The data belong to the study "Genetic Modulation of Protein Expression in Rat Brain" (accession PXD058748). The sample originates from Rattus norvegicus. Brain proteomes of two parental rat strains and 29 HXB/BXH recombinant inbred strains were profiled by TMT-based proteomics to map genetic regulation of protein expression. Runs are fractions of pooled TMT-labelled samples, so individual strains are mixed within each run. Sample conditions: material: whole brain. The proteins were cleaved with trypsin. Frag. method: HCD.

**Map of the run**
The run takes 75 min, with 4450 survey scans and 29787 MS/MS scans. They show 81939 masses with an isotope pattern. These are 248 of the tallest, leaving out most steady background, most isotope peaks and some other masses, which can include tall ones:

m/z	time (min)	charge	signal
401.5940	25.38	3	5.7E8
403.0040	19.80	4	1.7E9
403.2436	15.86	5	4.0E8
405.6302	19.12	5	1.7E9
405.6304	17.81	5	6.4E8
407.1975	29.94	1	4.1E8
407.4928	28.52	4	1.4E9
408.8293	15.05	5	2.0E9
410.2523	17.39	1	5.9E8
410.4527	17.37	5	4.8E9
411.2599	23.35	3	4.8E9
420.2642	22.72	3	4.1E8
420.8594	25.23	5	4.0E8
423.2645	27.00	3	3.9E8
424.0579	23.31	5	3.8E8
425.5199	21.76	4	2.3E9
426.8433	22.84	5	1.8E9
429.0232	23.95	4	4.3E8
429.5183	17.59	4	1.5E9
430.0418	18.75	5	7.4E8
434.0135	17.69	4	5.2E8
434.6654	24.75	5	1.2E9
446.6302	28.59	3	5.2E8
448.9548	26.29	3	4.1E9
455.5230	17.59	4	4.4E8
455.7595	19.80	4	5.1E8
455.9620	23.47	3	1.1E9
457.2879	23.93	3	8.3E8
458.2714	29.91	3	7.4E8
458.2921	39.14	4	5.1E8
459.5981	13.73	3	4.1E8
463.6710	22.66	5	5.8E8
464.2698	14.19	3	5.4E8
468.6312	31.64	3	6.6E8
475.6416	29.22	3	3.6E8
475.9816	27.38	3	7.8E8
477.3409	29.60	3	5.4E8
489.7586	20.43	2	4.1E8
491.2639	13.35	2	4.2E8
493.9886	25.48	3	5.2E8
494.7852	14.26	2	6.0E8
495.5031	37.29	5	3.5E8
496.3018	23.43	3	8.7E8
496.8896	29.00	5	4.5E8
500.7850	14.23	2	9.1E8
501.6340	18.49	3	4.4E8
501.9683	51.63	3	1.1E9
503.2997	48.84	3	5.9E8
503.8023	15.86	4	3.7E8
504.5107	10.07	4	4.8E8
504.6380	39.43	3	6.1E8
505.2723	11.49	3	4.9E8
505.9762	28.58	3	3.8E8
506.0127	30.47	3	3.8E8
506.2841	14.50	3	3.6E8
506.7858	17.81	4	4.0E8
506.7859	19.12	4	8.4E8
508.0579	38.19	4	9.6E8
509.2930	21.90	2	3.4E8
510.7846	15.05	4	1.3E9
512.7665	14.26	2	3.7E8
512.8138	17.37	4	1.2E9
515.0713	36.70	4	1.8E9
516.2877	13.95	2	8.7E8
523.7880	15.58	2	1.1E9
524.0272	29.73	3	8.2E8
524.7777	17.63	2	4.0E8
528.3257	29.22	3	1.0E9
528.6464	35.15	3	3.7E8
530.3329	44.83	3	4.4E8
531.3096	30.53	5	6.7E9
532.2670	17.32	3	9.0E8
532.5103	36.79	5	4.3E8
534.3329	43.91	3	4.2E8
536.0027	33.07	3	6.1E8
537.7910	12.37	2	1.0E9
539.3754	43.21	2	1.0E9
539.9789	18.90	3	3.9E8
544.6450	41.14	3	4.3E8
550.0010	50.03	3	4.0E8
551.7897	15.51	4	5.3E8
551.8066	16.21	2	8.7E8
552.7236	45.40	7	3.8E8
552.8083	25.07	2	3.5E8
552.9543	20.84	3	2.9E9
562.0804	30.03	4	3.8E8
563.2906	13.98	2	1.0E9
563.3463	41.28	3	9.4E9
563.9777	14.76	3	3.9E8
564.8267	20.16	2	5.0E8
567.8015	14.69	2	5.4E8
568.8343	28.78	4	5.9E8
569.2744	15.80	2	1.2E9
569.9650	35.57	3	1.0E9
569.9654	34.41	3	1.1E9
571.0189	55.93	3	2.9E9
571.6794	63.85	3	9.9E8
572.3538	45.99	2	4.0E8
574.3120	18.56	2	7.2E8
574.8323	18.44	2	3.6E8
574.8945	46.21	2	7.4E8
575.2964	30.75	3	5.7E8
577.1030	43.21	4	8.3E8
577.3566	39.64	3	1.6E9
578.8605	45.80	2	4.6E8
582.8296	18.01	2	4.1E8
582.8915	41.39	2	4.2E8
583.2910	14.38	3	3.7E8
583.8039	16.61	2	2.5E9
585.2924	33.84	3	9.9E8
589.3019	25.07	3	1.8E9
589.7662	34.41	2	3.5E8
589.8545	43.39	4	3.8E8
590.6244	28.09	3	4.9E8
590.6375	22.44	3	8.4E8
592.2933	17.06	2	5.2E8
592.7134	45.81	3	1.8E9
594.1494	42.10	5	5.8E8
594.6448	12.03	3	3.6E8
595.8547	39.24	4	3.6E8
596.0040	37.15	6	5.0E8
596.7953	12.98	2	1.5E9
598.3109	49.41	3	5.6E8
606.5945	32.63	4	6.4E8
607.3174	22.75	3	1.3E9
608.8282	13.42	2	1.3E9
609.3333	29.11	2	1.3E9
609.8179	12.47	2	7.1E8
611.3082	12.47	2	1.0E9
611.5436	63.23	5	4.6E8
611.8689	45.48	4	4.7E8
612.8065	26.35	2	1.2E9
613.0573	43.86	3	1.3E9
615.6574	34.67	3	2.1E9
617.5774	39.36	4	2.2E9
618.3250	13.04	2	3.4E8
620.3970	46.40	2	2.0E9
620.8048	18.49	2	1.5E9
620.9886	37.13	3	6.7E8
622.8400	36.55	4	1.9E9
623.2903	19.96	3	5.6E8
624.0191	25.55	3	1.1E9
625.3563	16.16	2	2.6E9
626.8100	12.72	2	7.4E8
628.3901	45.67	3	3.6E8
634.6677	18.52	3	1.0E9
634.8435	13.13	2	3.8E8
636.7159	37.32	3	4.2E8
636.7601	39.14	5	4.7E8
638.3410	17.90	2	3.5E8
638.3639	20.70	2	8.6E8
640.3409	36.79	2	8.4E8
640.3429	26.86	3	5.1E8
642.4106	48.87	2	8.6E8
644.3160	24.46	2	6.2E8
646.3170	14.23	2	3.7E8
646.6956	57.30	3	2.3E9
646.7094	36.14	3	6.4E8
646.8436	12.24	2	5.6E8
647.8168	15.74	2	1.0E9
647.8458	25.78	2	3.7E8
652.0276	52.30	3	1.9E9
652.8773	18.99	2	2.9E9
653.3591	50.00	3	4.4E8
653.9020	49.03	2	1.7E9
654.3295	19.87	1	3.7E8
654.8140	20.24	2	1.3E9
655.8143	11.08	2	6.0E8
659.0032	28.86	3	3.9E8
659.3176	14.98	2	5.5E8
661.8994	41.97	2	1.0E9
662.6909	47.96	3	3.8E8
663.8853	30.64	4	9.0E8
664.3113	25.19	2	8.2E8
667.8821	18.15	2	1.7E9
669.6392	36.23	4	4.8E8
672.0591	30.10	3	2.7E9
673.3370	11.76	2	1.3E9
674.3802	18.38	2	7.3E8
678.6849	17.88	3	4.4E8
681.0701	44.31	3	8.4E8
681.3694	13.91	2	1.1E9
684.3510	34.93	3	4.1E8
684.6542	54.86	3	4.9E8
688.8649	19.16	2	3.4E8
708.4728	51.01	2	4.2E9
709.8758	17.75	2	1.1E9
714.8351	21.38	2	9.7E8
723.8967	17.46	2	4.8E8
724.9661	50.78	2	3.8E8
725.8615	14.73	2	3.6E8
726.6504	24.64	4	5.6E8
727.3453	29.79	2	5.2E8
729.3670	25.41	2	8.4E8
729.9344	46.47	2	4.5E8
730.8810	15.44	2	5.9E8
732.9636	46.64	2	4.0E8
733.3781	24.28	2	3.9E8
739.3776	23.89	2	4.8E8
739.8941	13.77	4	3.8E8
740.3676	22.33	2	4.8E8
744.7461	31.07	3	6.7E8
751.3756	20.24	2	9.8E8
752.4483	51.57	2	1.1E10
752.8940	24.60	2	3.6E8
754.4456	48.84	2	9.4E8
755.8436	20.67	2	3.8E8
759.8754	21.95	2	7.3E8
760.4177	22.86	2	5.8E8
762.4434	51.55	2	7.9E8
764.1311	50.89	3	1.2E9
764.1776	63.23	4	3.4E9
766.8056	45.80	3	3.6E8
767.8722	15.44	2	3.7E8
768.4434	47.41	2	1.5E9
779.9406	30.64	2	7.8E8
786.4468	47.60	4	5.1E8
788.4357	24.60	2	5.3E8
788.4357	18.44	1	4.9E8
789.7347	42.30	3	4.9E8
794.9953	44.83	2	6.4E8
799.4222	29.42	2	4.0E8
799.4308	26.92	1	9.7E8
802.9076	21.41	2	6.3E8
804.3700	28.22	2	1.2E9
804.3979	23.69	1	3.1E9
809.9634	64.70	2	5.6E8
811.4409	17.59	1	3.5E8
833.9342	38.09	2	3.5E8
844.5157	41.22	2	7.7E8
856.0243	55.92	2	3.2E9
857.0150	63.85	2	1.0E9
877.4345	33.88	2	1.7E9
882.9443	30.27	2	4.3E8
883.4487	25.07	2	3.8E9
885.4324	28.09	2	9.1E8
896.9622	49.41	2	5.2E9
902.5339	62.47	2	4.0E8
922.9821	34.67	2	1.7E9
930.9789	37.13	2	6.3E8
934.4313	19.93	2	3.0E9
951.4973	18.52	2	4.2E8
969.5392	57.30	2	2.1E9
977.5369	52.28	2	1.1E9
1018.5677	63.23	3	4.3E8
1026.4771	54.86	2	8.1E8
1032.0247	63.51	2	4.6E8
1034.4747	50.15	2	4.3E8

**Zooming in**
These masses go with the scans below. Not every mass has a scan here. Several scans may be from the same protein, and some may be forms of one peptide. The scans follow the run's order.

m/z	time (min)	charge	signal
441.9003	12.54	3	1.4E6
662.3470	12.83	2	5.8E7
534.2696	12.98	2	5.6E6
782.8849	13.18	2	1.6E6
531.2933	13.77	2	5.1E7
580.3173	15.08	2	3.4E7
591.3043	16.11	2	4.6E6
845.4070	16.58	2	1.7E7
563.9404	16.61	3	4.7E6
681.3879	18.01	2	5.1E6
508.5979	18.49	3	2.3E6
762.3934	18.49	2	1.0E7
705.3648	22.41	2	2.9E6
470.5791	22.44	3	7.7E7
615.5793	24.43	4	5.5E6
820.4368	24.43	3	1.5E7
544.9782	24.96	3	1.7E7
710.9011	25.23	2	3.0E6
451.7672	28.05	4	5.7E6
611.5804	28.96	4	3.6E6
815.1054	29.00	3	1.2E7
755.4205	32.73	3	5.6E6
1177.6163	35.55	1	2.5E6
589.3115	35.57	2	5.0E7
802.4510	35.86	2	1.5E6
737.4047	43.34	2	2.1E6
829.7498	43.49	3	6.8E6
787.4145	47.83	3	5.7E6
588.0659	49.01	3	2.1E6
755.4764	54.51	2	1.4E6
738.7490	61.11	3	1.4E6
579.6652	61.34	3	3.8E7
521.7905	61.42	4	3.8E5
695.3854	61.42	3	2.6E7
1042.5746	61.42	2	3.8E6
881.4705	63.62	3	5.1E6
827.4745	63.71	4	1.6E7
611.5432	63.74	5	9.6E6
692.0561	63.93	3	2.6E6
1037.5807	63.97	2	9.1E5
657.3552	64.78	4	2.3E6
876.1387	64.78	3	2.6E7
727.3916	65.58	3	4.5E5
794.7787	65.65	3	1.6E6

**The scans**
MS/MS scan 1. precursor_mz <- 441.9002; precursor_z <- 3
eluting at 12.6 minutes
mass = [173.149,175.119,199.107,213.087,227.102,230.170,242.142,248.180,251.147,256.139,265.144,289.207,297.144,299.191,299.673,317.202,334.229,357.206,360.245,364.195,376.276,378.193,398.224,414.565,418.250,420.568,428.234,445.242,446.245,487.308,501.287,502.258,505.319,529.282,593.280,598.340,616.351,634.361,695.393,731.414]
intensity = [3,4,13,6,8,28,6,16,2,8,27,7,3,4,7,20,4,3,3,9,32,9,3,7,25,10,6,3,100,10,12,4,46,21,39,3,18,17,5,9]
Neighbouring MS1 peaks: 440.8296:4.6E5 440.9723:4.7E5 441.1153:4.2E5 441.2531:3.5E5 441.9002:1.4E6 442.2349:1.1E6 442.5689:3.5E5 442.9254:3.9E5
Possible sequences: {"[+229.1629]-SEM[+15.9949]PEEK[+229.1629]": "very strong"}
Explained peaks:
199.107	internal PE-CO
227.102	internal PE
230.170	tag ion
289.207	a_1
317.202	b_1
357.206	y_4-H2O^2
376.276	y_1
418.250	a_2
420.568	precursor-CH4SO^3
428.234	b_2-H2O
446.245	b_2
487.308	y_2-H2O
505.319	y_2
529.282	b_3-CH4SO
593.280	b_3
616.351	y_3-H2O
634.361	y_3
731.414	y_4

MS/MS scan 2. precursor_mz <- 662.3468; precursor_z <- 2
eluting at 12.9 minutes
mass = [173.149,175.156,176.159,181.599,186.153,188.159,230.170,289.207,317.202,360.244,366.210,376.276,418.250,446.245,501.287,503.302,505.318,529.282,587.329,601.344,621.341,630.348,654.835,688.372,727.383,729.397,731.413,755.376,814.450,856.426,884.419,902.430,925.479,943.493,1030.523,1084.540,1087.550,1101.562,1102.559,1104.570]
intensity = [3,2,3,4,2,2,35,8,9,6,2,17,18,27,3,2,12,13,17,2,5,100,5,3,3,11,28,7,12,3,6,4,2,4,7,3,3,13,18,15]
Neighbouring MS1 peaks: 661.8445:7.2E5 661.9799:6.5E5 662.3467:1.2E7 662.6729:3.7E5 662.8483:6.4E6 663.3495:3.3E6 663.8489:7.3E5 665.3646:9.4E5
The same neutral mass as scan 1, at another charge and at about the same time. Shared peaks include that scan's b_1, b_2, y_1, y_2 and y_4.
Possible sequences: {"[+229.1629]-SEM[+15.9949]PEEK[+229.1629]": "very strong"}
Explained peaks:
230.170	tag ion
289.207	a_1
317.202	b_1
366.210	y_4^2
376.276	y_1
418.250	a_2
446.245	b_2
505.318	y_2
529.282	b_3-CH4SO
630.348	precursor-CH4SO^2
731.413	y_4
755.376	b_5-CH4SO
814.450	y_5-CH4SO
884.419	b_6-CH4SO
943.493	y_6-CH4SO

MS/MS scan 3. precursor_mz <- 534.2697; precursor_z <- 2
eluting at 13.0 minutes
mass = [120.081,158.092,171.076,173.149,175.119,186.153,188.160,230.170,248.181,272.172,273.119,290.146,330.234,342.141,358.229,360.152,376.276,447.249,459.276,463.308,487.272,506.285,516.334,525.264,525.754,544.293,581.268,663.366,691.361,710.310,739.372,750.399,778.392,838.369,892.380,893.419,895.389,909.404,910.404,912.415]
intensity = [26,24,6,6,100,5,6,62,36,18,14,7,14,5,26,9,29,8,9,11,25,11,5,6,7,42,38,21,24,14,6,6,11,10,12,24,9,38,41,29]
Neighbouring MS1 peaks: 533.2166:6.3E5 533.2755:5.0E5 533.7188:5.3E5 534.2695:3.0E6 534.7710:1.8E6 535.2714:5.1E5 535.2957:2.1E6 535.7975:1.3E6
Possible sequences: {"[+229.1629]-QEGFSDR": "very strong"}
Explained peaks:
120.081	imm(F)
158.092	y_1-NH3
175.119	y_1
230.170	tag ion
273.119	y_2-NH3
290.146	y_2
330.234	a_1
358.229	b_1
360.152	y_3-NH3
459.276	a_2
487.272	b_2
525.264	precursor-H2O^2
525.754	precursor-NH3^2
544.293	b_3
581.268	y_5
663.366	a_4
691.361	b_4
710.310	y_6
750.399	a_5
778.392	b_5
893.419	b_6

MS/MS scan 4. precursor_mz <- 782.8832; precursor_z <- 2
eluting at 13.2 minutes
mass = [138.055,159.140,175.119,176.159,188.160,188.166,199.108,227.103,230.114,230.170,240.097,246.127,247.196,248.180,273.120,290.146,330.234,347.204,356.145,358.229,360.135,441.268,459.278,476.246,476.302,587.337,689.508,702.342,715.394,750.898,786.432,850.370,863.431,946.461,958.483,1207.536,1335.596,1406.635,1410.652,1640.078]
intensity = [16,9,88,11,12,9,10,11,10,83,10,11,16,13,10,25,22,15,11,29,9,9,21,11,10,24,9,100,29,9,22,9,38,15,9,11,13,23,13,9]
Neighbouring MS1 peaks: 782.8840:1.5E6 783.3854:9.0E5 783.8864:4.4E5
Possible sequences: {"[+229.1629]-QTQQAC[+57.0215]LSEDR": "very strong"}
Explained peaks:
175.119	y_1
230.170	tag ion
273.120	y_2-NH3
290.146	y_2
330.234	a_1
358.229	b_1
360.135	internal QAC[+57.0215]
441.268	b_2-H2O
459.278	b_2
587.337	b_3
715.394	b_4
786.432	b_5
850.370	y_7
946.461	b_6
1207.536	y_10

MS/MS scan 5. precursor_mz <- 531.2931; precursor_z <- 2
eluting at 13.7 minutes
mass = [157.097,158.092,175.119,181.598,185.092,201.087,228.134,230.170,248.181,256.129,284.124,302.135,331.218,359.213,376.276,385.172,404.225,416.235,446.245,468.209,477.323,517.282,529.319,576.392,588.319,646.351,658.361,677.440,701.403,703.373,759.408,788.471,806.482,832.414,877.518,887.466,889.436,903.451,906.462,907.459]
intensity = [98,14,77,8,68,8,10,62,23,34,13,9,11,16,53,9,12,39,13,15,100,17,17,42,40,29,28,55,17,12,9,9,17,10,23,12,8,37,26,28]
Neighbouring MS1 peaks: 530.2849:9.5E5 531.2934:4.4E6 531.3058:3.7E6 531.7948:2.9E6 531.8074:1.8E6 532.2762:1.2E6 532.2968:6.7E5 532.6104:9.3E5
Possible sequences: {"[+229.1629]-ESAALADR": "very strong"}
Explained peaks:
158.092	y_1-NH3
175.119	y_1
230.170	tag ion
331.218	a_1
359.213	b_1
446.245	b_2
517.282	b_3
588.319	b_4
701.403	b_5
703.373	y_7
887.466	b_7

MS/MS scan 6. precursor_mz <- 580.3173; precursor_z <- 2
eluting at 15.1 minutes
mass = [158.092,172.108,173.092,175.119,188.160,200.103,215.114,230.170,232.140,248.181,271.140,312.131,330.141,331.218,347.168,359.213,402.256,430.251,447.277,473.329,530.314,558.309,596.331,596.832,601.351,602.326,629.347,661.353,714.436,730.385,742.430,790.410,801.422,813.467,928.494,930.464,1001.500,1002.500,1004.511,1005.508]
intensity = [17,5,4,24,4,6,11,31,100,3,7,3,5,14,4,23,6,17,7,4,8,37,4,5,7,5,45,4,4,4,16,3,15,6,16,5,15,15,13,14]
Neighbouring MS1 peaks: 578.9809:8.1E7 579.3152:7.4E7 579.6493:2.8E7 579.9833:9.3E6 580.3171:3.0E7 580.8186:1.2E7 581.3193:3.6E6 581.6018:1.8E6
Possible sequences: {"[+229.1629]-EAQALADGR": "very strong"}
Explained peaks:
158.092	y_1-NH3
172.108	internal AQ-CO
175.119	y_1
200.103	internal AQ
215.114	y_2-NH3
230.170	tag ion
232.140	y_2
271.140	internal AQA
330.141	y_3-NH3
331.218	a_1
347.168	y_3
359.213	b_1
402.256	a_2
430.251	b_2
530.314	a_3
558.309	b_3
601.351	a_4
602.326	y_6
629.347	b_4
714.436	a_5
730.385	y_7
742.430	b_5
801.422	y_8
813.467	b_6
928.494	b_7

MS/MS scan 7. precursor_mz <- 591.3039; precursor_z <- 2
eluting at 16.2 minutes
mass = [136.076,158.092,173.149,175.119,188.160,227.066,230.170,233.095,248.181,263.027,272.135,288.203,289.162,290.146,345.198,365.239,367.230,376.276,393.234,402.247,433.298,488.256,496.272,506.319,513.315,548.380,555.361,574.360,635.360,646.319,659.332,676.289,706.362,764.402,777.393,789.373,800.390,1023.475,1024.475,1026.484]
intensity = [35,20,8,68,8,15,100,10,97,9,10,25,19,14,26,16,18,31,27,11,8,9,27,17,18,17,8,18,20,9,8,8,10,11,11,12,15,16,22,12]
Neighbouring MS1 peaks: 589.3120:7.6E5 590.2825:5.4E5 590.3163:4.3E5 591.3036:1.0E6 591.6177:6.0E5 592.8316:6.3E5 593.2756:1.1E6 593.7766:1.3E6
Possible sequences: {"[+229.1629]-YIEEENR": "very strong"}
Explained peaks:
136.076	imm(Y)
158.092	y_1-NH3
175.119	y_1
230.170	tag ion
272.135	y_2-NH3
289.162	y_2
365.239	a_1
393.234	b_1
506.319	b_2
635.360	b_3
676.289	y_5
764.402	b_4
789.373	y_6

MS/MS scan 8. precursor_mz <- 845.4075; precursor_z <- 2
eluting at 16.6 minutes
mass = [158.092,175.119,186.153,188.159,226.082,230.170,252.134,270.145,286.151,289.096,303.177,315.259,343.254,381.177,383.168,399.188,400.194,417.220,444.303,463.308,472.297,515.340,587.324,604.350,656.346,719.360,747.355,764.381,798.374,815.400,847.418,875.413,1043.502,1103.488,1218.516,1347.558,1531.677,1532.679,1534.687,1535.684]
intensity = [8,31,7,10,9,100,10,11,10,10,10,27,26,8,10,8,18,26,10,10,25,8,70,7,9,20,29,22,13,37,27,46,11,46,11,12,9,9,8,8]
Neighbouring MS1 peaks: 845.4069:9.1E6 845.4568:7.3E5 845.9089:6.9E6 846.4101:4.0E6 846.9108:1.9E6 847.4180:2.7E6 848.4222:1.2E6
Possible sequences: {"[+229.1629]-LEDC[+57.0215]QPATENQR": "very strong"}
Explained peaks:
158.092	y_1-NH3
175.119	y_1
230.170	tag ion
252.134	internal PAT-H2O
270.145	internal PAT
286.151	y_2-NH3
289.096	internal C[+57.0215]Q
303.177	y_2
315.259	a_1
343.254	b_1
399.188	internal PATE
400.194	y_3-NH3
417.220	y_3
444.303	a_2
472.297	b_2
587.324	b_3
719.360	a_4
747.355	b_4
798.374	y_7-NH3
815.400	y_7
847.418	a_5
875.413	b_5
1043.502	b_7
1103.488	y_9
1218.516	y_10
1347.558	y_11

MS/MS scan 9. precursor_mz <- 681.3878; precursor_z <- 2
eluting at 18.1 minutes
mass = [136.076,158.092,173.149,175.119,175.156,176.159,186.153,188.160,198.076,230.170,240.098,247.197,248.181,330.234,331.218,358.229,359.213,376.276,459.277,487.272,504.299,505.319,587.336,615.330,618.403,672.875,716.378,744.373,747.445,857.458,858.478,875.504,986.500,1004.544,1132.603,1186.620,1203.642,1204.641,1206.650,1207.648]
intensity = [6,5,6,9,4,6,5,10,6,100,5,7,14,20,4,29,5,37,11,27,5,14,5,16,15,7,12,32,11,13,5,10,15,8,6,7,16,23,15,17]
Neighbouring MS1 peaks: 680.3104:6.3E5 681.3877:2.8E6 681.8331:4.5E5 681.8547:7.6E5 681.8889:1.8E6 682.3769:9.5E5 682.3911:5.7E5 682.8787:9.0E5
Possible sequences: {"[+229.1629]-QEQELEK[+229.1629]": "very strong"}
Explained peaks:
230.170	tag ion
330.234	a_1
358.229	b_1
376.276	y_1
459.277	a_2
487.272	b_2
505.319	y_2
587.336	a_3
615.330	b_3
618.403	y_3
672.875	precursor-NH3^2
716.378	a_4
744.373	b_4
747.445	y_4
857.458	b_5
858.478	y_5-NH3
875.504	y_5
986.500	b_6
1004.544	y_6

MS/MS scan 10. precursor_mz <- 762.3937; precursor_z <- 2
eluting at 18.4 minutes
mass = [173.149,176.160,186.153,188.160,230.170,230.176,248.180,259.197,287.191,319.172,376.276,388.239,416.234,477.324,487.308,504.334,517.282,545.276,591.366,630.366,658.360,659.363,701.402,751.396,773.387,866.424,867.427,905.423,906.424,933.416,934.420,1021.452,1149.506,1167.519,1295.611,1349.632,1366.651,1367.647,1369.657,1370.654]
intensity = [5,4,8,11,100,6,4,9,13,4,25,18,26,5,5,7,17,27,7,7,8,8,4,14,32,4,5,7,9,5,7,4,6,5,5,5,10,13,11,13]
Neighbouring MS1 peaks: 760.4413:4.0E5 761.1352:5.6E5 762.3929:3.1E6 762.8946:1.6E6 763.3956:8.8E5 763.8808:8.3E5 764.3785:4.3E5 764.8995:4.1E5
Possible sequences: {"[+229.1629]-GEELDC[+57.0215]SQK[+229.1629]": "very strong"}
Explained peaks:
230.170	tag ion
259.197	a_1
287.191	b_1
376.276	y_1
388.239	a_2
416.234	b_2
487.308	y_2-NH3
504.334	y_2
517.282	a_3
545.276	b_3
591.366	y_3
630.366	a_4
658.360	b_4
751.396	y_4
773.387	b_5
866.424	y_5
905.423	a_6
933.416	b_6

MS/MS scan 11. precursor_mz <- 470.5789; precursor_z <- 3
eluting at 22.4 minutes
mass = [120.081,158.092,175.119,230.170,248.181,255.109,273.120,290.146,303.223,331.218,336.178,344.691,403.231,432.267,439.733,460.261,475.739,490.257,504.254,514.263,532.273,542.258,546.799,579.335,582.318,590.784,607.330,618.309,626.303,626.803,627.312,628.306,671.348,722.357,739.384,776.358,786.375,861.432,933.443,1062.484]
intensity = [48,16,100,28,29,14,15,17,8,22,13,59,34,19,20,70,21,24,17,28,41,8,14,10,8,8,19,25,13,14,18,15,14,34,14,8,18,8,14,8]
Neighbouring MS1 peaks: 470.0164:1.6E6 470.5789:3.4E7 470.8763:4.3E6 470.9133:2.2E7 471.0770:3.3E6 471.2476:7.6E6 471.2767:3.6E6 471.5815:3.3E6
Possible sequences: {"[+229.1629]-TEFDRELDR": "very strong"}
Explained peaks:
120.081	imm(F)
158.092	y_1-NH3
175.119	y_1
230.170	tag ion
273.120	y_2-NH3
290.146	y_2
303.223	a_1
331.218	b_1
336.178	y_5-NH3^2
344.691	y_5^2
403.231	y_3
432.267	a_2
439.733	b_5^2
460.261	b_2
475.739	y_7^2
504.254	b_6^2
514.263	y_4-H2O
532.273	y_4
579.335	a_3
607.330	b_3
618.309	b_8^2
671.348	y_5-NH3
722.357	b_4
786.375	y_6-NH3
861.432	b_5-NH3
933.443	y_7-NH3
1062.484	y_8-NH3

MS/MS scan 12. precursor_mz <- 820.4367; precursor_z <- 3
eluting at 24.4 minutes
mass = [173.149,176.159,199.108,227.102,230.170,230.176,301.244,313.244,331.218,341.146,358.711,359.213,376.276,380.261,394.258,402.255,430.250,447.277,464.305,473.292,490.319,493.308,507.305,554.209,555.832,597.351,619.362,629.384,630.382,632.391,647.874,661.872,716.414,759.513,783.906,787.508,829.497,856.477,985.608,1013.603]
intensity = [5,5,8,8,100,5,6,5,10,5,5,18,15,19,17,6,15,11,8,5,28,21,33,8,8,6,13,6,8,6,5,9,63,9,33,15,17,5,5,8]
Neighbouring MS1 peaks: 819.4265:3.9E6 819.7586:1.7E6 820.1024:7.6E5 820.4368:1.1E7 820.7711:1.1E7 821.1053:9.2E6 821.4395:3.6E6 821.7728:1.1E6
Possible sequences: {"[+229.1629]-EAK[+229.1629]PEPM[+15.9949]EEDLPENK[+229.1629]": "very strong"}
Explained peaks:
199.108	internal PE-CO
227.102	internal PE
230.170	tag ion
331.218	a_1
341.146	internal PEN
358.711	y_4^2
359.213	b_1
376.276	y_1
394.258	b_3^2
402.255	a_2
430.250	b_2
473.292	y_2-NH3
490.319	y_2
507.305	b_5^2
555.832	b_6^2
619.362	y_3
716.414	y_4
759.513	a_3
787.508	b_3
829.497	y_5
985.608	a_5
1013.603	b_5

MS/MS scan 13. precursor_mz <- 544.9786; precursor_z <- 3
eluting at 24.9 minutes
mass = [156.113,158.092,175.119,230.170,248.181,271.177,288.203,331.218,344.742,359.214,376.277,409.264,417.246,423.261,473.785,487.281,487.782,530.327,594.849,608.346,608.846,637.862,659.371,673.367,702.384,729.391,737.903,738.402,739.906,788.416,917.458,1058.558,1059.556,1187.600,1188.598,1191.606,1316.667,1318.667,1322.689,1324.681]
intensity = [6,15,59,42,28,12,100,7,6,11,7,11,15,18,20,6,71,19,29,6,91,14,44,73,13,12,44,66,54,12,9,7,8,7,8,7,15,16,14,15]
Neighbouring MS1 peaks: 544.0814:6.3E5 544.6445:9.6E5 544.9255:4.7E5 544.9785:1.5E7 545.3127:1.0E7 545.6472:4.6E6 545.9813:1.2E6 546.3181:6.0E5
Possible sequences: {"[+229.1629]-EK[+229.1629]EELEEIR": "very strong"}
Explained peaks:
158.092	y_1-NH3
175.119	y_1
230.170	tag ion
271.177	y_2-NH3
288.203	y_2
331.218	a_1
359.214	b_1
417.246	y_3
423.261	b_3^2
487.782	b_4^2
608.846	b_6^2
637.862	y_8^2
659.371	y_5
673.367	b_7^2
788.416	y_6
917.458	y_7

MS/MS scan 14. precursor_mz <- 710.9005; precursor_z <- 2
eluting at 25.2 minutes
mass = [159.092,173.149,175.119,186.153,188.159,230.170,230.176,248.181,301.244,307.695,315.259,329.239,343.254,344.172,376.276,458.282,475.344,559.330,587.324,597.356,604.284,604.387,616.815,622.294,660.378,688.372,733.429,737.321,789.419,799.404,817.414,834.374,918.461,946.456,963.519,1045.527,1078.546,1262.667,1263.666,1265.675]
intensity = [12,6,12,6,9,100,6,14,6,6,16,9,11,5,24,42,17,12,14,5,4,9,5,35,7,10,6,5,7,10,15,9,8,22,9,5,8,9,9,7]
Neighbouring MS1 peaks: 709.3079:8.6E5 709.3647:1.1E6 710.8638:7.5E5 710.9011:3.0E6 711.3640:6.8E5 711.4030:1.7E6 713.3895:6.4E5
Possible sequences: {"[+229.1629]-IDTEEEVK[+229.1629]": "very strong"}
Explained peaks:
230.170	tag ion
315.259	a_1
343.254	b_1
376.276	y_1
458.282	b_2
475.344	y_2
559.330	b_3
604.387	y_3
660.378	a_4
688.372	b_4
733.429	y_4
789.419	a_5
799.404	b_5-H2O
817.414	b_5
918.461	a_6
946.456	b_6
963.519	y_6
1045.527	b_7
1078.546	y_7

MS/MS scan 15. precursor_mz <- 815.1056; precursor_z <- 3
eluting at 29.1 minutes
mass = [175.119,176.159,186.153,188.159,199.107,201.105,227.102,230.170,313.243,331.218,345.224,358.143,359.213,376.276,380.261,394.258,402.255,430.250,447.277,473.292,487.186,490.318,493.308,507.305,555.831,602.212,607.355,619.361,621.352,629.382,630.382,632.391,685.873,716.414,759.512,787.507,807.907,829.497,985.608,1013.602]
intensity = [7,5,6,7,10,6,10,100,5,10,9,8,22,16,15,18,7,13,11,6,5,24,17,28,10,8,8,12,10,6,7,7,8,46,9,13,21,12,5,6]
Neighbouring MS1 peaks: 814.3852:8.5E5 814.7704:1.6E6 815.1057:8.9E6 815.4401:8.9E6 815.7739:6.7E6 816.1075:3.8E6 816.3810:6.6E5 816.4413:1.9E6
Compared with scan 12, this peptide measures about 15.99 Da lighter. Shared peaks include scan 12's b_5, b_5^2, b_6^2, y_1, y_2, y_3, y_4 and y_5.
Possible sequences: {"[+229.1629]-EAK[+229.1629]PEPMEEDLPENK[+229.1629]": "very strong"}
Explained peaks:
199.107	internal PE-CO
227.102	internal PE
230.170	tag ion
331.218	a_1
358.143	internal EPM
359.213	b_1
376.276	y_1
394.258	b_3^2
402.255	a_2
430.250	b_2
473.292	y_2-NH3
487.186	internal EPME
490.318	y_2
507.305	b_5^2
555.831	b_6^2
602.212	internal PMEED
619.361	y_3
621.352	b_7^2
685.873	b_8^2
716.414	y_4
759.512	a_3
787.507	b_3
807.907	b_10^2
829.497	y_5
985.608	a_5
1013.602	b_5

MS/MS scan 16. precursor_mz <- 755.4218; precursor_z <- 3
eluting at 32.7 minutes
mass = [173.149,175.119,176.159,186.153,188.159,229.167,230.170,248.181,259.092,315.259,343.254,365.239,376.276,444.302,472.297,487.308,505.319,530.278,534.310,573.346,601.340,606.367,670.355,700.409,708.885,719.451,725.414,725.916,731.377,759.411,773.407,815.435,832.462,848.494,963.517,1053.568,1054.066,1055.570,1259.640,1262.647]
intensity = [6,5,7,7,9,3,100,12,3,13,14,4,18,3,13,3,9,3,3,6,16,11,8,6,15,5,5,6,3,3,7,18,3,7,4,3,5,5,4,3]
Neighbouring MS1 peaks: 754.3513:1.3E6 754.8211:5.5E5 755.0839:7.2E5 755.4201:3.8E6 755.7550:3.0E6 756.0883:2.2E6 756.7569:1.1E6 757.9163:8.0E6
Possible sequences: {"[+229.1629]-IEEVDK[+229.1629]EDEITEK[+229.1629]": "very strong"}
Explained peaks:
230.170	tag ion
259.092	internal EE
315.259	a_1
343.254	b_1
376.276	y_1
444.302	a_2
472.297	b_2
487.308	y_2-H2O
505.319	y_2
573.346	a_3
601.340	b_3
606.367	y_3
700.409	b_4
708.885	b_8^2
719.451	y_4
725.414	y_8^2
725.916	y_8^2 13C
731.377	internal K[+229.1629]EDE
773.407	b_9^2
815.435	b_5
832.462	y_10^2
848.494	y_5
963.517	y_6

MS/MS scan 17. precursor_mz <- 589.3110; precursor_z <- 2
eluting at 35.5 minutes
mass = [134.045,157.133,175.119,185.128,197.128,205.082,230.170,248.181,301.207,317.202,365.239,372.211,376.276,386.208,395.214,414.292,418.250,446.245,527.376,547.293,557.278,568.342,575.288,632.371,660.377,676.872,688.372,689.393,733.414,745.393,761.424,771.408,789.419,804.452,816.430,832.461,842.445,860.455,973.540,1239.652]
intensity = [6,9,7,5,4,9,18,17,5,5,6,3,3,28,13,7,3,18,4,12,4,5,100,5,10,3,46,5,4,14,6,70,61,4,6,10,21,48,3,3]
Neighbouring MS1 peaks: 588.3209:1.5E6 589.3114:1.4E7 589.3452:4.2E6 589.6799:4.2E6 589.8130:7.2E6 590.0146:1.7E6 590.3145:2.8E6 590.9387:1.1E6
Possible sequences: {"[+229.1629]-SEEITALAD": "very strong"}
Explained peaks:
134.045	y_1
157.133	internal AL-CO
185.128	internal AL
205.082	y_2
230.170	tag ion
317.202	b_1
418.250	a_2
446.245	b_2
547.293	a_3
557.278	b_3-H2O
575.288	b_3
660.377	a_4
688.372	b_4
761.424	a_5
771.408	b_5-H2O
789.419	b_5
832.461	a_6
842.445	b_6-H2O
860.455	b_6
973.540	b_7

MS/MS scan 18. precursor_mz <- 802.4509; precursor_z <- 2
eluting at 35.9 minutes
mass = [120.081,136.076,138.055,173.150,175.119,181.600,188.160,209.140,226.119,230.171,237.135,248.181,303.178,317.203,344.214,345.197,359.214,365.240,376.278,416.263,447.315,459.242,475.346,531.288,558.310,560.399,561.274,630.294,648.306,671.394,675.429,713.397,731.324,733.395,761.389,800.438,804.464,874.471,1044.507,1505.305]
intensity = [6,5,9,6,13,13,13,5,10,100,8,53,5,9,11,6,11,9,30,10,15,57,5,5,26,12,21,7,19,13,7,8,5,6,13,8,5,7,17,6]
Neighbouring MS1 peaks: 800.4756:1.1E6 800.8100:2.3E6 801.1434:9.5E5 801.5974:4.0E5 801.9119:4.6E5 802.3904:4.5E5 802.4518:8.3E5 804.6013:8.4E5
Possible sequences: {"[+229.1629]-NDVIEEDLAK[+229.1629]": "very strong"}
Explained peaks:
230.171	tag ion
344.214	b_1
376.278	y_1
447.315	y_2
459.242	b_2
558.310	b_3
560.399	y_3
671.394	b_4
675.429	y_4
800.438	b_5
804.464	y_5
1044.507	b_7

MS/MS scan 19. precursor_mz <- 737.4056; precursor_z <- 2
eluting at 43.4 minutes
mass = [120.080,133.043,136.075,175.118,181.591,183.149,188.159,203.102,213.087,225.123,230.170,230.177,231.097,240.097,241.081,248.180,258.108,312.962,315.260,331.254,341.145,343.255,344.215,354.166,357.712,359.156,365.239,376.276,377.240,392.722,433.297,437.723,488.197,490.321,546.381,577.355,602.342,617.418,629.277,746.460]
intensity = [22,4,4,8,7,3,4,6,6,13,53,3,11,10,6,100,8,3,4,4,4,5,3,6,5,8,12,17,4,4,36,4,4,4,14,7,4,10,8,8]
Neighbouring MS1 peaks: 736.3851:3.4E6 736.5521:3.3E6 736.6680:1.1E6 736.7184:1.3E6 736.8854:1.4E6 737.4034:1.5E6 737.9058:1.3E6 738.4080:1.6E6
Possible sequences: {"[+42.0106]-VTEQEVEAIGK[+229.1629]": "very strong"}
Explained peaks:
225.123	b_2-H2O
230.170	tag ion
341.145	internal TEQ-H2O
354.166	b_3-H2O
359.156	internal TEQ
376.276	y_1
433.297	y_2
488.197	internal TEQE
546.381	y_3
617.418	y_4
629.277	b_5
746.460	y_5

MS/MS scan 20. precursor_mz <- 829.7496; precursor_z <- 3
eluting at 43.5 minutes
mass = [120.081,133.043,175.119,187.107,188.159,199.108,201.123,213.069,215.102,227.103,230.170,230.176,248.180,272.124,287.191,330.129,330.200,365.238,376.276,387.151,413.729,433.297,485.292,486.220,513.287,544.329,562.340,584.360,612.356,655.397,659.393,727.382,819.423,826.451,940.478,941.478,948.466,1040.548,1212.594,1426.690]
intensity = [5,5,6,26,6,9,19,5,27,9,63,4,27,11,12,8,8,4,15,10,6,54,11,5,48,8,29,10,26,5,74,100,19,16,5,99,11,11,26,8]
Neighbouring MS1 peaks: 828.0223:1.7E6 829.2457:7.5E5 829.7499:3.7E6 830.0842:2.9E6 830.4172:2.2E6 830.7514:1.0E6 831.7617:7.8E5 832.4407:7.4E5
Possible sequences: {"[+229.1629]-GPEVDVDVGDVDIEC[+57.0215]PEGK[+229.1629]": "very strong"}
Explained peaks:
133.043	imm(C(cam))
187.107	internal VD-CO
199.108	internal PE-CO
215.102	internal VD
227.103	internal PE
230.170	tag ion
272.124	internal DVG
287.191	b_1
330.129	internal DVD
330.200	y_4^2
376.276	y_1
387.151	internal DVGD
433.297	y_2
485.292	a_3
513.287	b_3
544.329	y_3-H2O
562.340	y_3
584.360	a_4
612.356	b_4
659.393	y_4
727.382	b_5
819.423	y_5
826.451	b_6
941.478	b_7
948.466	y_6
1040.548	b_8
1212.594	b_10
1426.690	b_12

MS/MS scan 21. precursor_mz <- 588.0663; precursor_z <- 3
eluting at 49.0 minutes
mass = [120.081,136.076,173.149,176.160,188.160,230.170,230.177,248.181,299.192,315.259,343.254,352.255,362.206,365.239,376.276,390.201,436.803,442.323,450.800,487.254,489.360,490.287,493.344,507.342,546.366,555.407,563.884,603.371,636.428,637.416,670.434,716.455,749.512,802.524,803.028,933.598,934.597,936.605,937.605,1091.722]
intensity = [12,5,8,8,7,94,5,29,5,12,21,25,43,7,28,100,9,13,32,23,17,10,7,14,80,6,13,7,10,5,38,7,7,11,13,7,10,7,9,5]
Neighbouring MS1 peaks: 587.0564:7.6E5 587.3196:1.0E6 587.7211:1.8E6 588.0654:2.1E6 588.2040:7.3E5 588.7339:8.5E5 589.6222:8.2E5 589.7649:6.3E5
Possible sequences: {"[+229.1629]-LK[+229.1629]AEILFLK[+229.1629]": "very strong"}
Explained peaks:
120.081	imm(F)
230.170	tag ion
315.259	a_1
343.254	b_1
376.276	y_1
450.800	b_4^2
489.360	y_2
507.342	b_5^2
563.884	b_6^2
636.428	y_3
637.416	b_7^2
749.512	y_4

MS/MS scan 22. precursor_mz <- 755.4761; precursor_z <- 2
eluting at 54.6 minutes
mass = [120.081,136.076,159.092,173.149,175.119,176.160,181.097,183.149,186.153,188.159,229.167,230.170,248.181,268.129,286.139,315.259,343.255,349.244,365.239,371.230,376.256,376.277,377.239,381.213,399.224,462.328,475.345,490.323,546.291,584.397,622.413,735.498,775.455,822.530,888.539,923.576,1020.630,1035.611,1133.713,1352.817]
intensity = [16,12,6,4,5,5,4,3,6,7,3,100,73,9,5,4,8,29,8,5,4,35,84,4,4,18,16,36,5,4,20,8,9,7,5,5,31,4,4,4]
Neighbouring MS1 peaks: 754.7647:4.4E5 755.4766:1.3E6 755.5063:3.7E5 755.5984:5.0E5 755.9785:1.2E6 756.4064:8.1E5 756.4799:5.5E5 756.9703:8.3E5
Possible sequences: {"[+229.1629]-FIPTSIFVK[+229.1629]": "very strong"}
Explained peaks:
120.081	imm(F)
230.170	tag ion
268.129	internal PTS-H2O
286.139	internal PTS
349.244	a_1
376.277	y_1
377.239	b_1
399.224	internal IPTS
462.328	a_2
475.345	y_2
490.323	b_2
546.291	internal PTSIF
622.413	y_3
735.498	y_4
775.455	b_5
822.530	y_5
888.539	b_6
923.576	y_6
1020.630	y_7
1035.611	b_7
1133.713	y_8

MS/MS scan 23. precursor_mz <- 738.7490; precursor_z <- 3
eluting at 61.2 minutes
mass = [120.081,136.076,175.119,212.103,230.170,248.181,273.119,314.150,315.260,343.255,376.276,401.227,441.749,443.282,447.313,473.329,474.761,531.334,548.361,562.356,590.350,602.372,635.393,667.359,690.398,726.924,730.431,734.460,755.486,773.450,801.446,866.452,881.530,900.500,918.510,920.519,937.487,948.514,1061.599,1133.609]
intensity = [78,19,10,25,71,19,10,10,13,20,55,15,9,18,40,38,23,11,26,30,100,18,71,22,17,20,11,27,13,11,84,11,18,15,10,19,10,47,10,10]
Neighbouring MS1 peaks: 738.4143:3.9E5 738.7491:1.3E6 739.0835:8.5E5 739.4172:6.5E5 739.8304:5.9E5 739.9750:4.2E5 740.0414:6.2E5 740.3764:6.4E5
Possible sequences: {"[+229.1629]-VGGFPNFLSNAFVSTAK[+229.1629]": "very strong"}
Explained peaks:
120.081	imm(F)
212.103	internal PN
230.170	tag ion
273.119	internal SNA
376.276	y_1
443.282	b_3
447.313	y_2
531.334	y_3-NH3
548.361	y_3
562.356	a_4
590.350	b_4
635.393	y_4
734.460	y_5
773.450	a_6
801.446	b_6
881.530	y_6
920.519	a_7
948.514	b_7
1061.599	b_8
Likely co-fragmented peptide: [+229.1629]-LSTAQSTVLM[+15.9949]ATGFIWSR (3+, m/z 738.73): y_1 175.119, b_4 602.372, b_5 730.431, y_7 866.452, b_7 918.510, y_8 937.487

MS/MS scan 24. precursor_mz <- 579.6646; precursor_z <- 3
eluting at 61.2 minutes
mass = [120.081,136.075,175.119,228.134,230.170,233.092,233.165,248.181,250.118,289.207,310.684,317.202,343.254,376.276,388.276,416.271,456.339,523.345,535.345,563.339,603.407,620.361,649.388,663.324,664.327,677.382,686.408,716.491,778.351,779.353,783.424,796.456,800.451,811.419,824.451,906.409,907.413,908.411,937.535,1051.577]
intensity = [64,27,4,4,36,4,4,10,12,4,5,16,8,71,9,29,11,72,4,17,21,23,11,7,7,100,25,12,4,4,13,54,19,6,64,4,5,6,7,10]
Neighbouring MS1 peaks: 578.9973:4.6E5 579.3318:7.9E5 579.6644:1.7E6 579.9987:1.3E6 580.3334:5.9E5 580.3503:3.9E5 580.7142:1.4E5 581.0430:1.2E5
Possible sequences: {"[+229.1629]-SVFGGFINYFK[+229.1629]": "very strong"}
Explained peaks:
120.081	imm(F)
136.075	imm(Y)
228.134	internal IN
230.170	tag ion
289.207	a_1
317.202	b_1
376.276	y_1
388.276	a_2
416.271	b_2
523.345	y_2
535.345	a_3
563.339	b_3
620.361	b_4
649.388	a_5
677.382	b_5
686.408	y_3
783.424	y_4-NH3
796.456	a_6
800.451	y_4
824.451	b_6
937.535	b_7
1051.577	b_8
Likely co-fragmented peptide: [+229.1629]-LLFLLGADGGC[+57.0215]ITR (3+, m/z 579.00): y_1 175.119, b_2 456.339, b_3 603.407, y_6 663.324, b_4 716.491, y_7 778.351, y_9 906.409

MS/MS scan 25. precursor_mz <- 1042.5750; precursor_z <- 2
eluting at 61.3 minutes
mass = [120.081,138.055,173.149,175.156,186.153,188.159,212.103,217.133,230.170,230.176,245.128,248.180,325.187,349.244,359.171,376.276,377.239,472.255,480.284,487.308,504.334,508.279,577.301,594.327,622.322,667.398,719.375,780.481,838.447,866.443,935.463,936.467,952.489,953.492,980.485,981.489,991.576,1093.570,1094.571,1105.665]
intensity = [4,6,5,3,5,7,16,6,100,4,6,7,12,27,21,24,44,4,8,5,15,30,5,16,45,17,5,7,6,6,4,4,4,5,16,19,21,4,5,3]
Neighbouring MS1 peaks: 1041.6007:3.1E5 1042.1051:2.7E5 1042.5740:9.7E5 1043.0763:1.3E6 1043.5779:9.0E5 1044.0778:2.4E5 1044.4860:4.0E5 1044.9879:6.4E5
Possible sequences: {"[+229.1629]-FMNPFNLPNLYQK[+229.1629]": "very strong"}
Explained peaks:
120.081	imm(F)
212.103	internal NP
217.133	internal PF-CO
230.170	tag ion
245.128	internal PF
325.187	internal NLP
349.244	a_1
359.171	internal NPF
376.276	y_1
377.239	b_1
472.255	internal PFNL
480.284	a_2
487.308	y_2-NH3
504.334	y_2
508.279	b_2
594.327	a_3
622.322	b_3
667.398	y_3
719.375	b_4
780.481	y_4
838.447	a_5
866.443	b_5
952.489	a_6
953.492	a_6 13C
980.485	b_6
981.489	b_6 13C
991.576	y_6
1093.570	b_7

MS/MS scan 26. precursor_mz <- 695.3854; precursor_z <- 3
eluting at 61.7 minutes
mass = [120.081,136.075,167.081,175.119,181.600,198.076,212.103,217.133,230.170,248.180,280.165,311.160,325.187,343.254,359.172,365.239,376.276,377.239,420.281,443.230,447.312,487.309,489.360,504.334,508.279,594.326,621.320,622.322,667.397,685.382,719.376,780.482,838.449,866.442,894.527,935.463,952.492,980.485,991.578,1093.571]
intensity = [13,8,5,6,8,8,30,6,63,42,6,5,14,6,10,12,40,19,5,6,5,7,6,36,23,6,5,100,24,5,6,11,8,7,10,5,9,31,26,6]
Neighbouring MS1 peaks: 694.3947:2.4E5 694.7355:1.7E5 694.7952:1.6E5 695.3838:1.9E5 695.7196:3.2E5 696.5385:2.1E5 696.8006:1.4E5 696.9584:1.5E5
Same neutral mass as scan 25, in a different charge state and at about the same time. Shared peaks include scan 25's b_5, b_6, b_7, y_1, y_2, y_3, y_4 and y_6.
Possible sequences: {"[+229.1629]-FMNPFNLPNLYQK[+229.1629]": "very strong"}
Explained peaks:
120.081	imm(F)
136.075	imm(Y)
212.103	internal NP
230.170	tag ion
325.187	internal NLP
359.172	internal NPF
376.276	y_1
377.239	b_1
487.309	y_2-NH3
504.334	y_2
508.279	b_2
594.326	a_3
622.322	b_3
667.397	y_3
719.376	b_4
780.482	y_4
838.449	a_5
866.442	b_5
894.527	y_5
952.492	a_6
980.485	b_6
991.578	y_6
1093.571	b_7

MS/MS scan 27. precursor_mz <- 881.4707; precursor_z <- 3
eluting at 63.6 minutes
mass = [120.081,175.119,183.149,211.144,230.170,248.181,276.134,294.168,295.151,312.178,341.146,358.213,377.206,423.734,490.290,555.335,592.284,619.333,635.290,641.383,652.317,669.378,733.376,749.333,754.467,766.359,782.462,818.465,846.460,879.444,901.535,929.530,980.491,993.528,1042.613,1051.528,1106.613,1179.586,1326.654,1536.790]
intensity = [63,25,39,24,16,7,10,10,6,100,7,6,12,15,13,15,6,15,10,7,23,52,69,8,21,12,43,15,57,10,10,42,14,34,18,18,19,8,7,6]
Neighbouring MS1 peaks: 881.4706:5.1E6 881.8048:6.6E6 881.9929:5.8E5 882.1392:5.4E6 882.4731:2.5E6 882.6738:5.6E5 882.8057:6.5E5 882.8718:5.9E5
Possible sequences: {"[+229.1629]-M[+15.9949]LENIFLPLFQATINPQDHR": "very strong"}
Explained peaks:
120.081	imm(F)
175.119	y_1
183.149	internal LP-CO
211.144	internal LP
230.170	tag ion
276.134	internal FQ
294.168	y_2-H2O
295.151	y_2-NH3
312.178	y_2
341.146	internal PQD
358.213	internal FLP
377.206	b_1
490.290	b_2
555.335	b_3-CH4SO
619.333	b_3
635.290	y_5-NH3
652.317	y_5
669.378	b_4-CH4SO
733.376	b_4
749.333	y_6-NH3
766.359	y_6
782.462	b_5-CH4SO
818.465	a_5
846.460	b_5
879.444	y_7
929.530	b_6-CH4SO
980.491	y_8
993.528	b_6
1042.613	b_7-CH4SO
1051.528	y_9
1106.613	b_7
1179.586	y_10
1326.654	y_11
1536.790	y_13

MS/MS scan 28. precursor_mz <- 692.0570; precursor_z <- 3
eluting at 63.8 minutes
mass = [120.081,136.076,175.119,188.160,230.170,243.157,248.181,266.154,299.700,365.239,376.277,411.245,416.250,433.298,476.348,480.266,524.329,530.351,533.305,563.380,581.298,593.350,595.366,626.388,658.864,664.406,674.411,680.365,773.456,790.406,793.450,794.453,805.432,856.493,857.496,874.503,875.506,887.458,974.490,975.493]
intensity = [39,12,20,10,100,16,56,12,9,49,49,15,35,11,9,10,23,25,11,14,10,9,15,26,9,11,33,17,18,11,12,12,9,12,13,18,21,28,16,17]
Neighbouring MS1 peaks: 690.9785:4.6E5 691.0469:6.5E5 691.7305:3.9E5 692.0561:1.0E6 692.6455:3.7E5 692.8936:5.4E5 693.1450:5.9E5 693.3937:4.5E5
Possible sequences: {"[+229.1629]-WPIFTLLSPQETGSIR": "very strong"}
Explained peaks:
120.081	imm(F)
175.119	y_1
230.170	tag ion
416.250	b_1
533.305	y_5
626.388	b_3
773.456	b_4
790.406	y_7
856.493	b_5-H2O
857.496	b_5-H2O 13C
874.503	b_5
887.458	y_8
974.490	y_9
975.493	y_9 13C

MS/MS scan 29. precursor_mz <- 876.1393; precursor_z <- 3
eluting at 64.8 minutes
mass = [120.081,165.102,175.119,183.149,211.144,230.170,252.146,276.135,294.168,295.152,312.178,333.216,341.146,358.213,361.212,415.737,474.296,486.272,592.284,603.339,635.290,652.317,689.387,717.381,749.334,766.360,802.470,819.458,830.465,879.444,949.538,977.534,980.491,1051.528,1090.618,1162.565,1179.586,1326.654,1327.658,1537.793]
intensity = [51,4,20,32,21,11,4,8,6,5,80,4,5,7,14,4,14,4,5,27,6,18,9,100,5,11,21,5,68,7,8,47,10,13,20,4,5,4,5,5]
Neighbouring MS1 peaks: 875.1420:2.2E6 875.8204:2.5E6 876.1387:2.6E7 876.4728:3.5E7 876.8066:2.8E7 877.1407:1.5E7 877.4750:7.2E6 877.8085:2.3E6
Relative to scan 27, the neutral mass is about 15.99 Da lighter. Recurring here: that scan's y_2, y_5, y_6, y_7, y_8, y_9, y_10 and y_11. Moved by the same mass: that scan's b_1 to 361.212, b_2 to 474.296, b_3 to 603.339, b_4 to 717.381, b_5 to 830.465.
Possible sequences: {"[+229.1629]-MLENIFLPLFQATINPQDHR": "very strong"}
Explained peaks:
120.081	imm(F)
175.119	y_1
183.149	internal LP-CO
211.144	internal LP
230.170	tag ion
276.135	internal FQ
294.168	y_2-H2O
295.152	y_2-NH3
312.178	y_2
333.216	a_1
341.146	internal PQD
358.213	internal FLP
361.212	b_1
474.296	b_2
486.272	internal PLFQ
603.339	b_3
635.290	y_5-NH3
652.317	y_5
689.387	a_4
717.381	b_4
749.334	y_6-NH3
766.360	y_6
802.470	a_5
830.465	b_5
879.444	y_7
949.538	a_6
977.534	b_6
980.491	y_8
1051.528	y_9
1090.618	b_7
1162.565	y_10-NH3
1179.586	y_10
1326.654	y_11
1327.658	y_11 13C

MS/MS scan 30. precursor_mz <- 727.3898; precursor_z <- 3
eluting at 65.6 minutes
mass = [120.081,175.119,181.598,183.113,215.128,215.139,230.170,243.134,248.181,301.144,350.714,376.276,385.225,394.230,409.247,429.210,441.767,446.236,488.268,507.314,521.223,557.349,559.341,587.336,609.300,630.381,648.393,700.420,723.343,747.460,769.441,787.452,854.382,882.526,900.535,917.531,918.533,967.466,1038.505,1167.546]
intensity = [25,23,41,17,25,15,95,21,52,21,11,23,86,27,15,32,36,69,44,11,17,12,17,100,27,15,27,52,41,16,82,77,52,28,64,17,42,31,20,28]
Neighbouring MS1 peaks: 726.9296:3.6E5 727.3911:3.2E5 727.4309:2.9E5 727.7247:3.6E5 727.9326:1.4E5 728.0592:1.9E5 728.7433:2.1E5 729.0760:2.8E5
Possible sequences: {"[+229.1629]-NSGVISLIEALMNYPSSR": "very strong"}
Explained peaks:
175.119	y_1
215.139	internal IE-CO
230.170	tag ion
243.134	internal IE
429.210	y_4-NH3
446.236	y_4
488.268	b_3
559.341	a_4
587.336	b_4
609.300	y_5
700.420	b_5
723.343	y_6
769.441	b_6-H2O
787.452	b_6
854.382	y_7
882.526	b_7-H2O
900.535	b_7
967.466	y_8
1038.505	y_9
1167.546	y_10

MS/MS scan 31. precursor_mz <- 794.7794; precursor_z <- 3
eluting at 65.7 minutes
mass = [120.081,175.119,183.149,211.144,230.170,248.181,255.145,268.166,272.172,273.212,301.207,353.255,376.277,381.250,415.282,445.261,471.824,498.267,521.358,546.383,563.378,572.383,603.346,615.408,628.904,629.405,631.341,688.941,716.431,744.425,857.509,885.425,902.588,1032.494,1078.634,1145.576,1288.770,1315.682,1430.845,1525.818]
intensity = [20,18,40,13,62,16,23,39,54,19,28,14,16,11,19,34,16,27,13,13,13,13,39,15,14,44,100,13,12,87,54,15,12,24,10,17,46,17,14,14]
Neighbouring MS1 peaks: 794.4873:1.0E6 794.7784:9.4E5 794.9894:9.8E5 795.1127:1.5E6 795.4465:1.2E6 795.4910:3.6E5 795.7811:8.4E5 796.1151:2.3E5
Possible sequences: {"[+229.1629]-SAGWIIPIGLLFC[+57.0215]NLPEPR": "very strong"}
Explained peaks:
120.081	imm(F)
175.119	y_1
183.149	internal IP-CO
211.144	internal IP
230.170	tag ion
255.145	y_2-NH3
268.166	internal PIG
272.172	y_2
381.250	internal IPIG
445.261	b_3
498.267	y_4
603.346	a_4
631.341	b_4
716.431	a_5
744.425	b_5
857.509	b_6
885.425	y_7
1032.494	y_8
1145.576	y_9
1315.682	y_11
1525.818	y_13

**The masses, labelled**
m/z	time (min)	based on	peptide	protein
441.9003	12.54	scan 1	[+229.1629]-SEM[+15.9949]PEEK[+229.1629]	Atp2b4
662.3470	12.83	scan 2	[+229.1629]-SEM[+15.9949]PEEK[+229.1629]	Atp2b4
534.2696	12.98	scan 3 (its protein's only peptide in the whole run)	[+229.1629]-QEGFSDR	Aifm3 (rests on one peptide)
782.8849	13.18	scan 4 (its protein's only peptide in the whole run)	[+229.1629]-QTQQAC[+57.0215]LSEDR	Ankle2 (rests on one peptide)
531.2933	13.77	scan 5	[+229.1629]-ESAALADR	Evi5l
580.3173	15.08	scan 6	[+229.1629]-EAQALADGR	Evi5l
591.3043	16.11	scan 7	[+229.1629]-YIEEENR	Mctp1
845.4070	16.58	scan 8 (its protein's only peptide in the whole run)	[+229.1629]-LEDC[+57.0215]QPATENQR	Arhgap23 (rests on one peptide)
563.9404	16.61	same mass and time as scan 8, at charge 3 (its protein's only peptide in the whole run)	[+229.1629]-LEDC[+57.0215]QPATENQR	Arhgap23 (rests on one peptide)
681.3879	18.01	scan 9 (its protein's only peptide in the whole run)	[+229.1629]-QEQELEK[+229.1629]	Hdac4 (rests on one peptide)
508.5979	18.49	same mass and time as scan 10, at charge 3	[+229.1629]-GEELDC[+57.0215]SQK[+229.1629]	Mctp1
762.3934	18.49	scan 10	[+229.1629]-GEELDC[+57.0215]SQK[+229.1629]	Mctp1
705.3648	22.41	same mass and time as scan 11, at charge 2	[+229.1629]-TEFDRELDR	Hk1
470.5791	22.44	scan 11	[+229.1629]-TEFDRELDR	Hk1
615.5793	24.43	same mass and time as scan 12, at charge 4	[+229.1629]-EAK[+229.1629]PEPM[+15.9949]EEDLPENK[+229.1629]	Stip1
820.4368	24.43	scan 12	[+229.1629]-EAK[+229.1629]PEPM[+15.9949]EEDLPENK[+229.1629]	Stip1
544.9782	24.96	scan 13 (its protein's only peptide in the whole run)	[+229.1629]-EK[+229.1629]EELEEIR	Rbm25 (rests on one peptide)
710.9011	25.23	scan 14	[+229.1629]-IDTEEEVK[+229.1629]	Rabep1
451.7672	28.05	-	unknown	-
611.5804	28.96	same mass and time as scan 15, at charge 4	[+229.1629]-EAK[+229.1629]PEPMEEDLPENK[+229.1629]	Stip1
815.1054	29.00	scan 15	[+229.1629]-EAK[+229.1629]PEPMEEDLPENK[+229.1629]	Stip1
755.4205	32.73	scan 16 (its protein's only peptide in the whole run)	[+229.1629]-IEEVDK[+229.1629]EDEITEK[+229.1629]	Nop58 (rests on one peptide)
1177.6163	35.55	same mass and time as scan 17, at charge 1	[+229.1629]-SEEITALAD	Ampd3
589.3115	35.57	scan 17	[+229.1629]-SEEITALAD	Ampd3
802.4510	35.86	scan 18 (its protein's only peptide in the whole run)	[+229.1629]-NDVIEEDLAK[+229.1629]	Pan3 (rests on one peptide)
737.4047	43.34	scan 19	[+42.0106]-VTEQEVEAIGK[+229.1629]	Dohh
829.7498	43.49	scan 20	[+229.1629]-GPEVDVDVGDVDIEC[+57.0215]PEGK[+229.1629]	Ahnak
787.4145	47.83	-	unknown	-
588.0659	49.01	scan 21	[+229.1629]-LK[+229.1629]AEILFLK[+229.1629]	Rabep1
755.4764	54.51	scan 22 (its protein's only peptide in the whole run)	[+229.1629]-FIPTSIFVK[+229.1629]	Trappc11 (rests on one peptide)
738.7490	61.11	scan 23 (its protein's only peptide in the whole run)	[+229.1629]-VGGFPNFLSNAFVSTAK[+229.1629]	Nudt16l1 (rests on one peptide)
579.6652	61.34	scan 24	[+229.1629]-SVFGGFINYFK[+229.1629]	Snap29
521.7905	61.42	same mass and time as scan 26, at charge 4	[+229.1629]-FMNPFNLPNLYQK[+229.1629]	Stip1
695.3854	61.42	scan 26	[+229.1629]-FMNPFNLPNLYQK[+229.1629]	Stip1
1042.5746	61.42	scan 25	[+229.1629]-FMNPFNLPNLYQK[+229.1629]	Stip1
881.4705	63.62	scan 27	[+229.1629]-M[+15.9949]LENIFLPLFQATINPQDHR	Ampd3
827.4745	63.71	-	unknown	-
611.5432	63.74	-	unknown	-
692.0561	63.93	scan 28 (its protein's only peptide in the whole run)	[+229.1629]-WPIFTLLSPQETGSIR	Rcbtb1 (rests on one peptide)
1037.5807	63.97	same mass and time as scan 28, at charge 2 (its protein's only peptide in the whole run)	[+229.1629]-WPIFTLLSPQETGSIR	Rcbtb1 (rests on one peptide)
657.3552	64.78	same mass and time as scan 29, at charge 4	[+229.1629]-MLENIFLPLFQATINPQDHR	Ampd3
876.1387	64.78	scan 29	[+229.1629]-MLENIFLPLFQATINPQDHR	Ampd3
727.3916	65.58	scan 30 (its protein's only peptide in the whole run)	[+229.1629]-NSGVISLIEALMNYPSSR	Gprasp1 (rests on one peptide)
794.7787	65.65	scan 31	[+229.1629]-SAGWIIPIGLLFC[+57.0215]NLPEPR	Tf

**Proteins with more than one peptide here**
- Scans 5 and 6: 2 peptides of Ecotropic viral integration site 5-like (Evi5l, A0A0G2K1A4). These scans cover residues 406-413 and 585-593 of its 815 residues.
- Scans 7 and 10: 2 peptides of Multiple C2 and transmembrane domain-containing protein 1 (Mctp1, D4ABL6). These scans cover residues 227-235 and 709-715 of its 946 residues.
- Scans 12, 15, 25 and 26: 2 peptides of Stress-induced-phosphoprotein 1 (Stip1, O35814). These scans cover residues 124-136 and 208-222 of its 543 residues.
- Scans 14 and 21: 2 peptides of Rab GTPase-binding effector protein 1 (Rabep1, O35550). These scans cover residues 338-345 and 702-710 of its 862 residues.
- Scans 17, 27 and 29: 2 peptides of AMP deaminase 3 (Ampd3, O09178). These scans cover residues 490-509 and 757-765 of its 765 residues.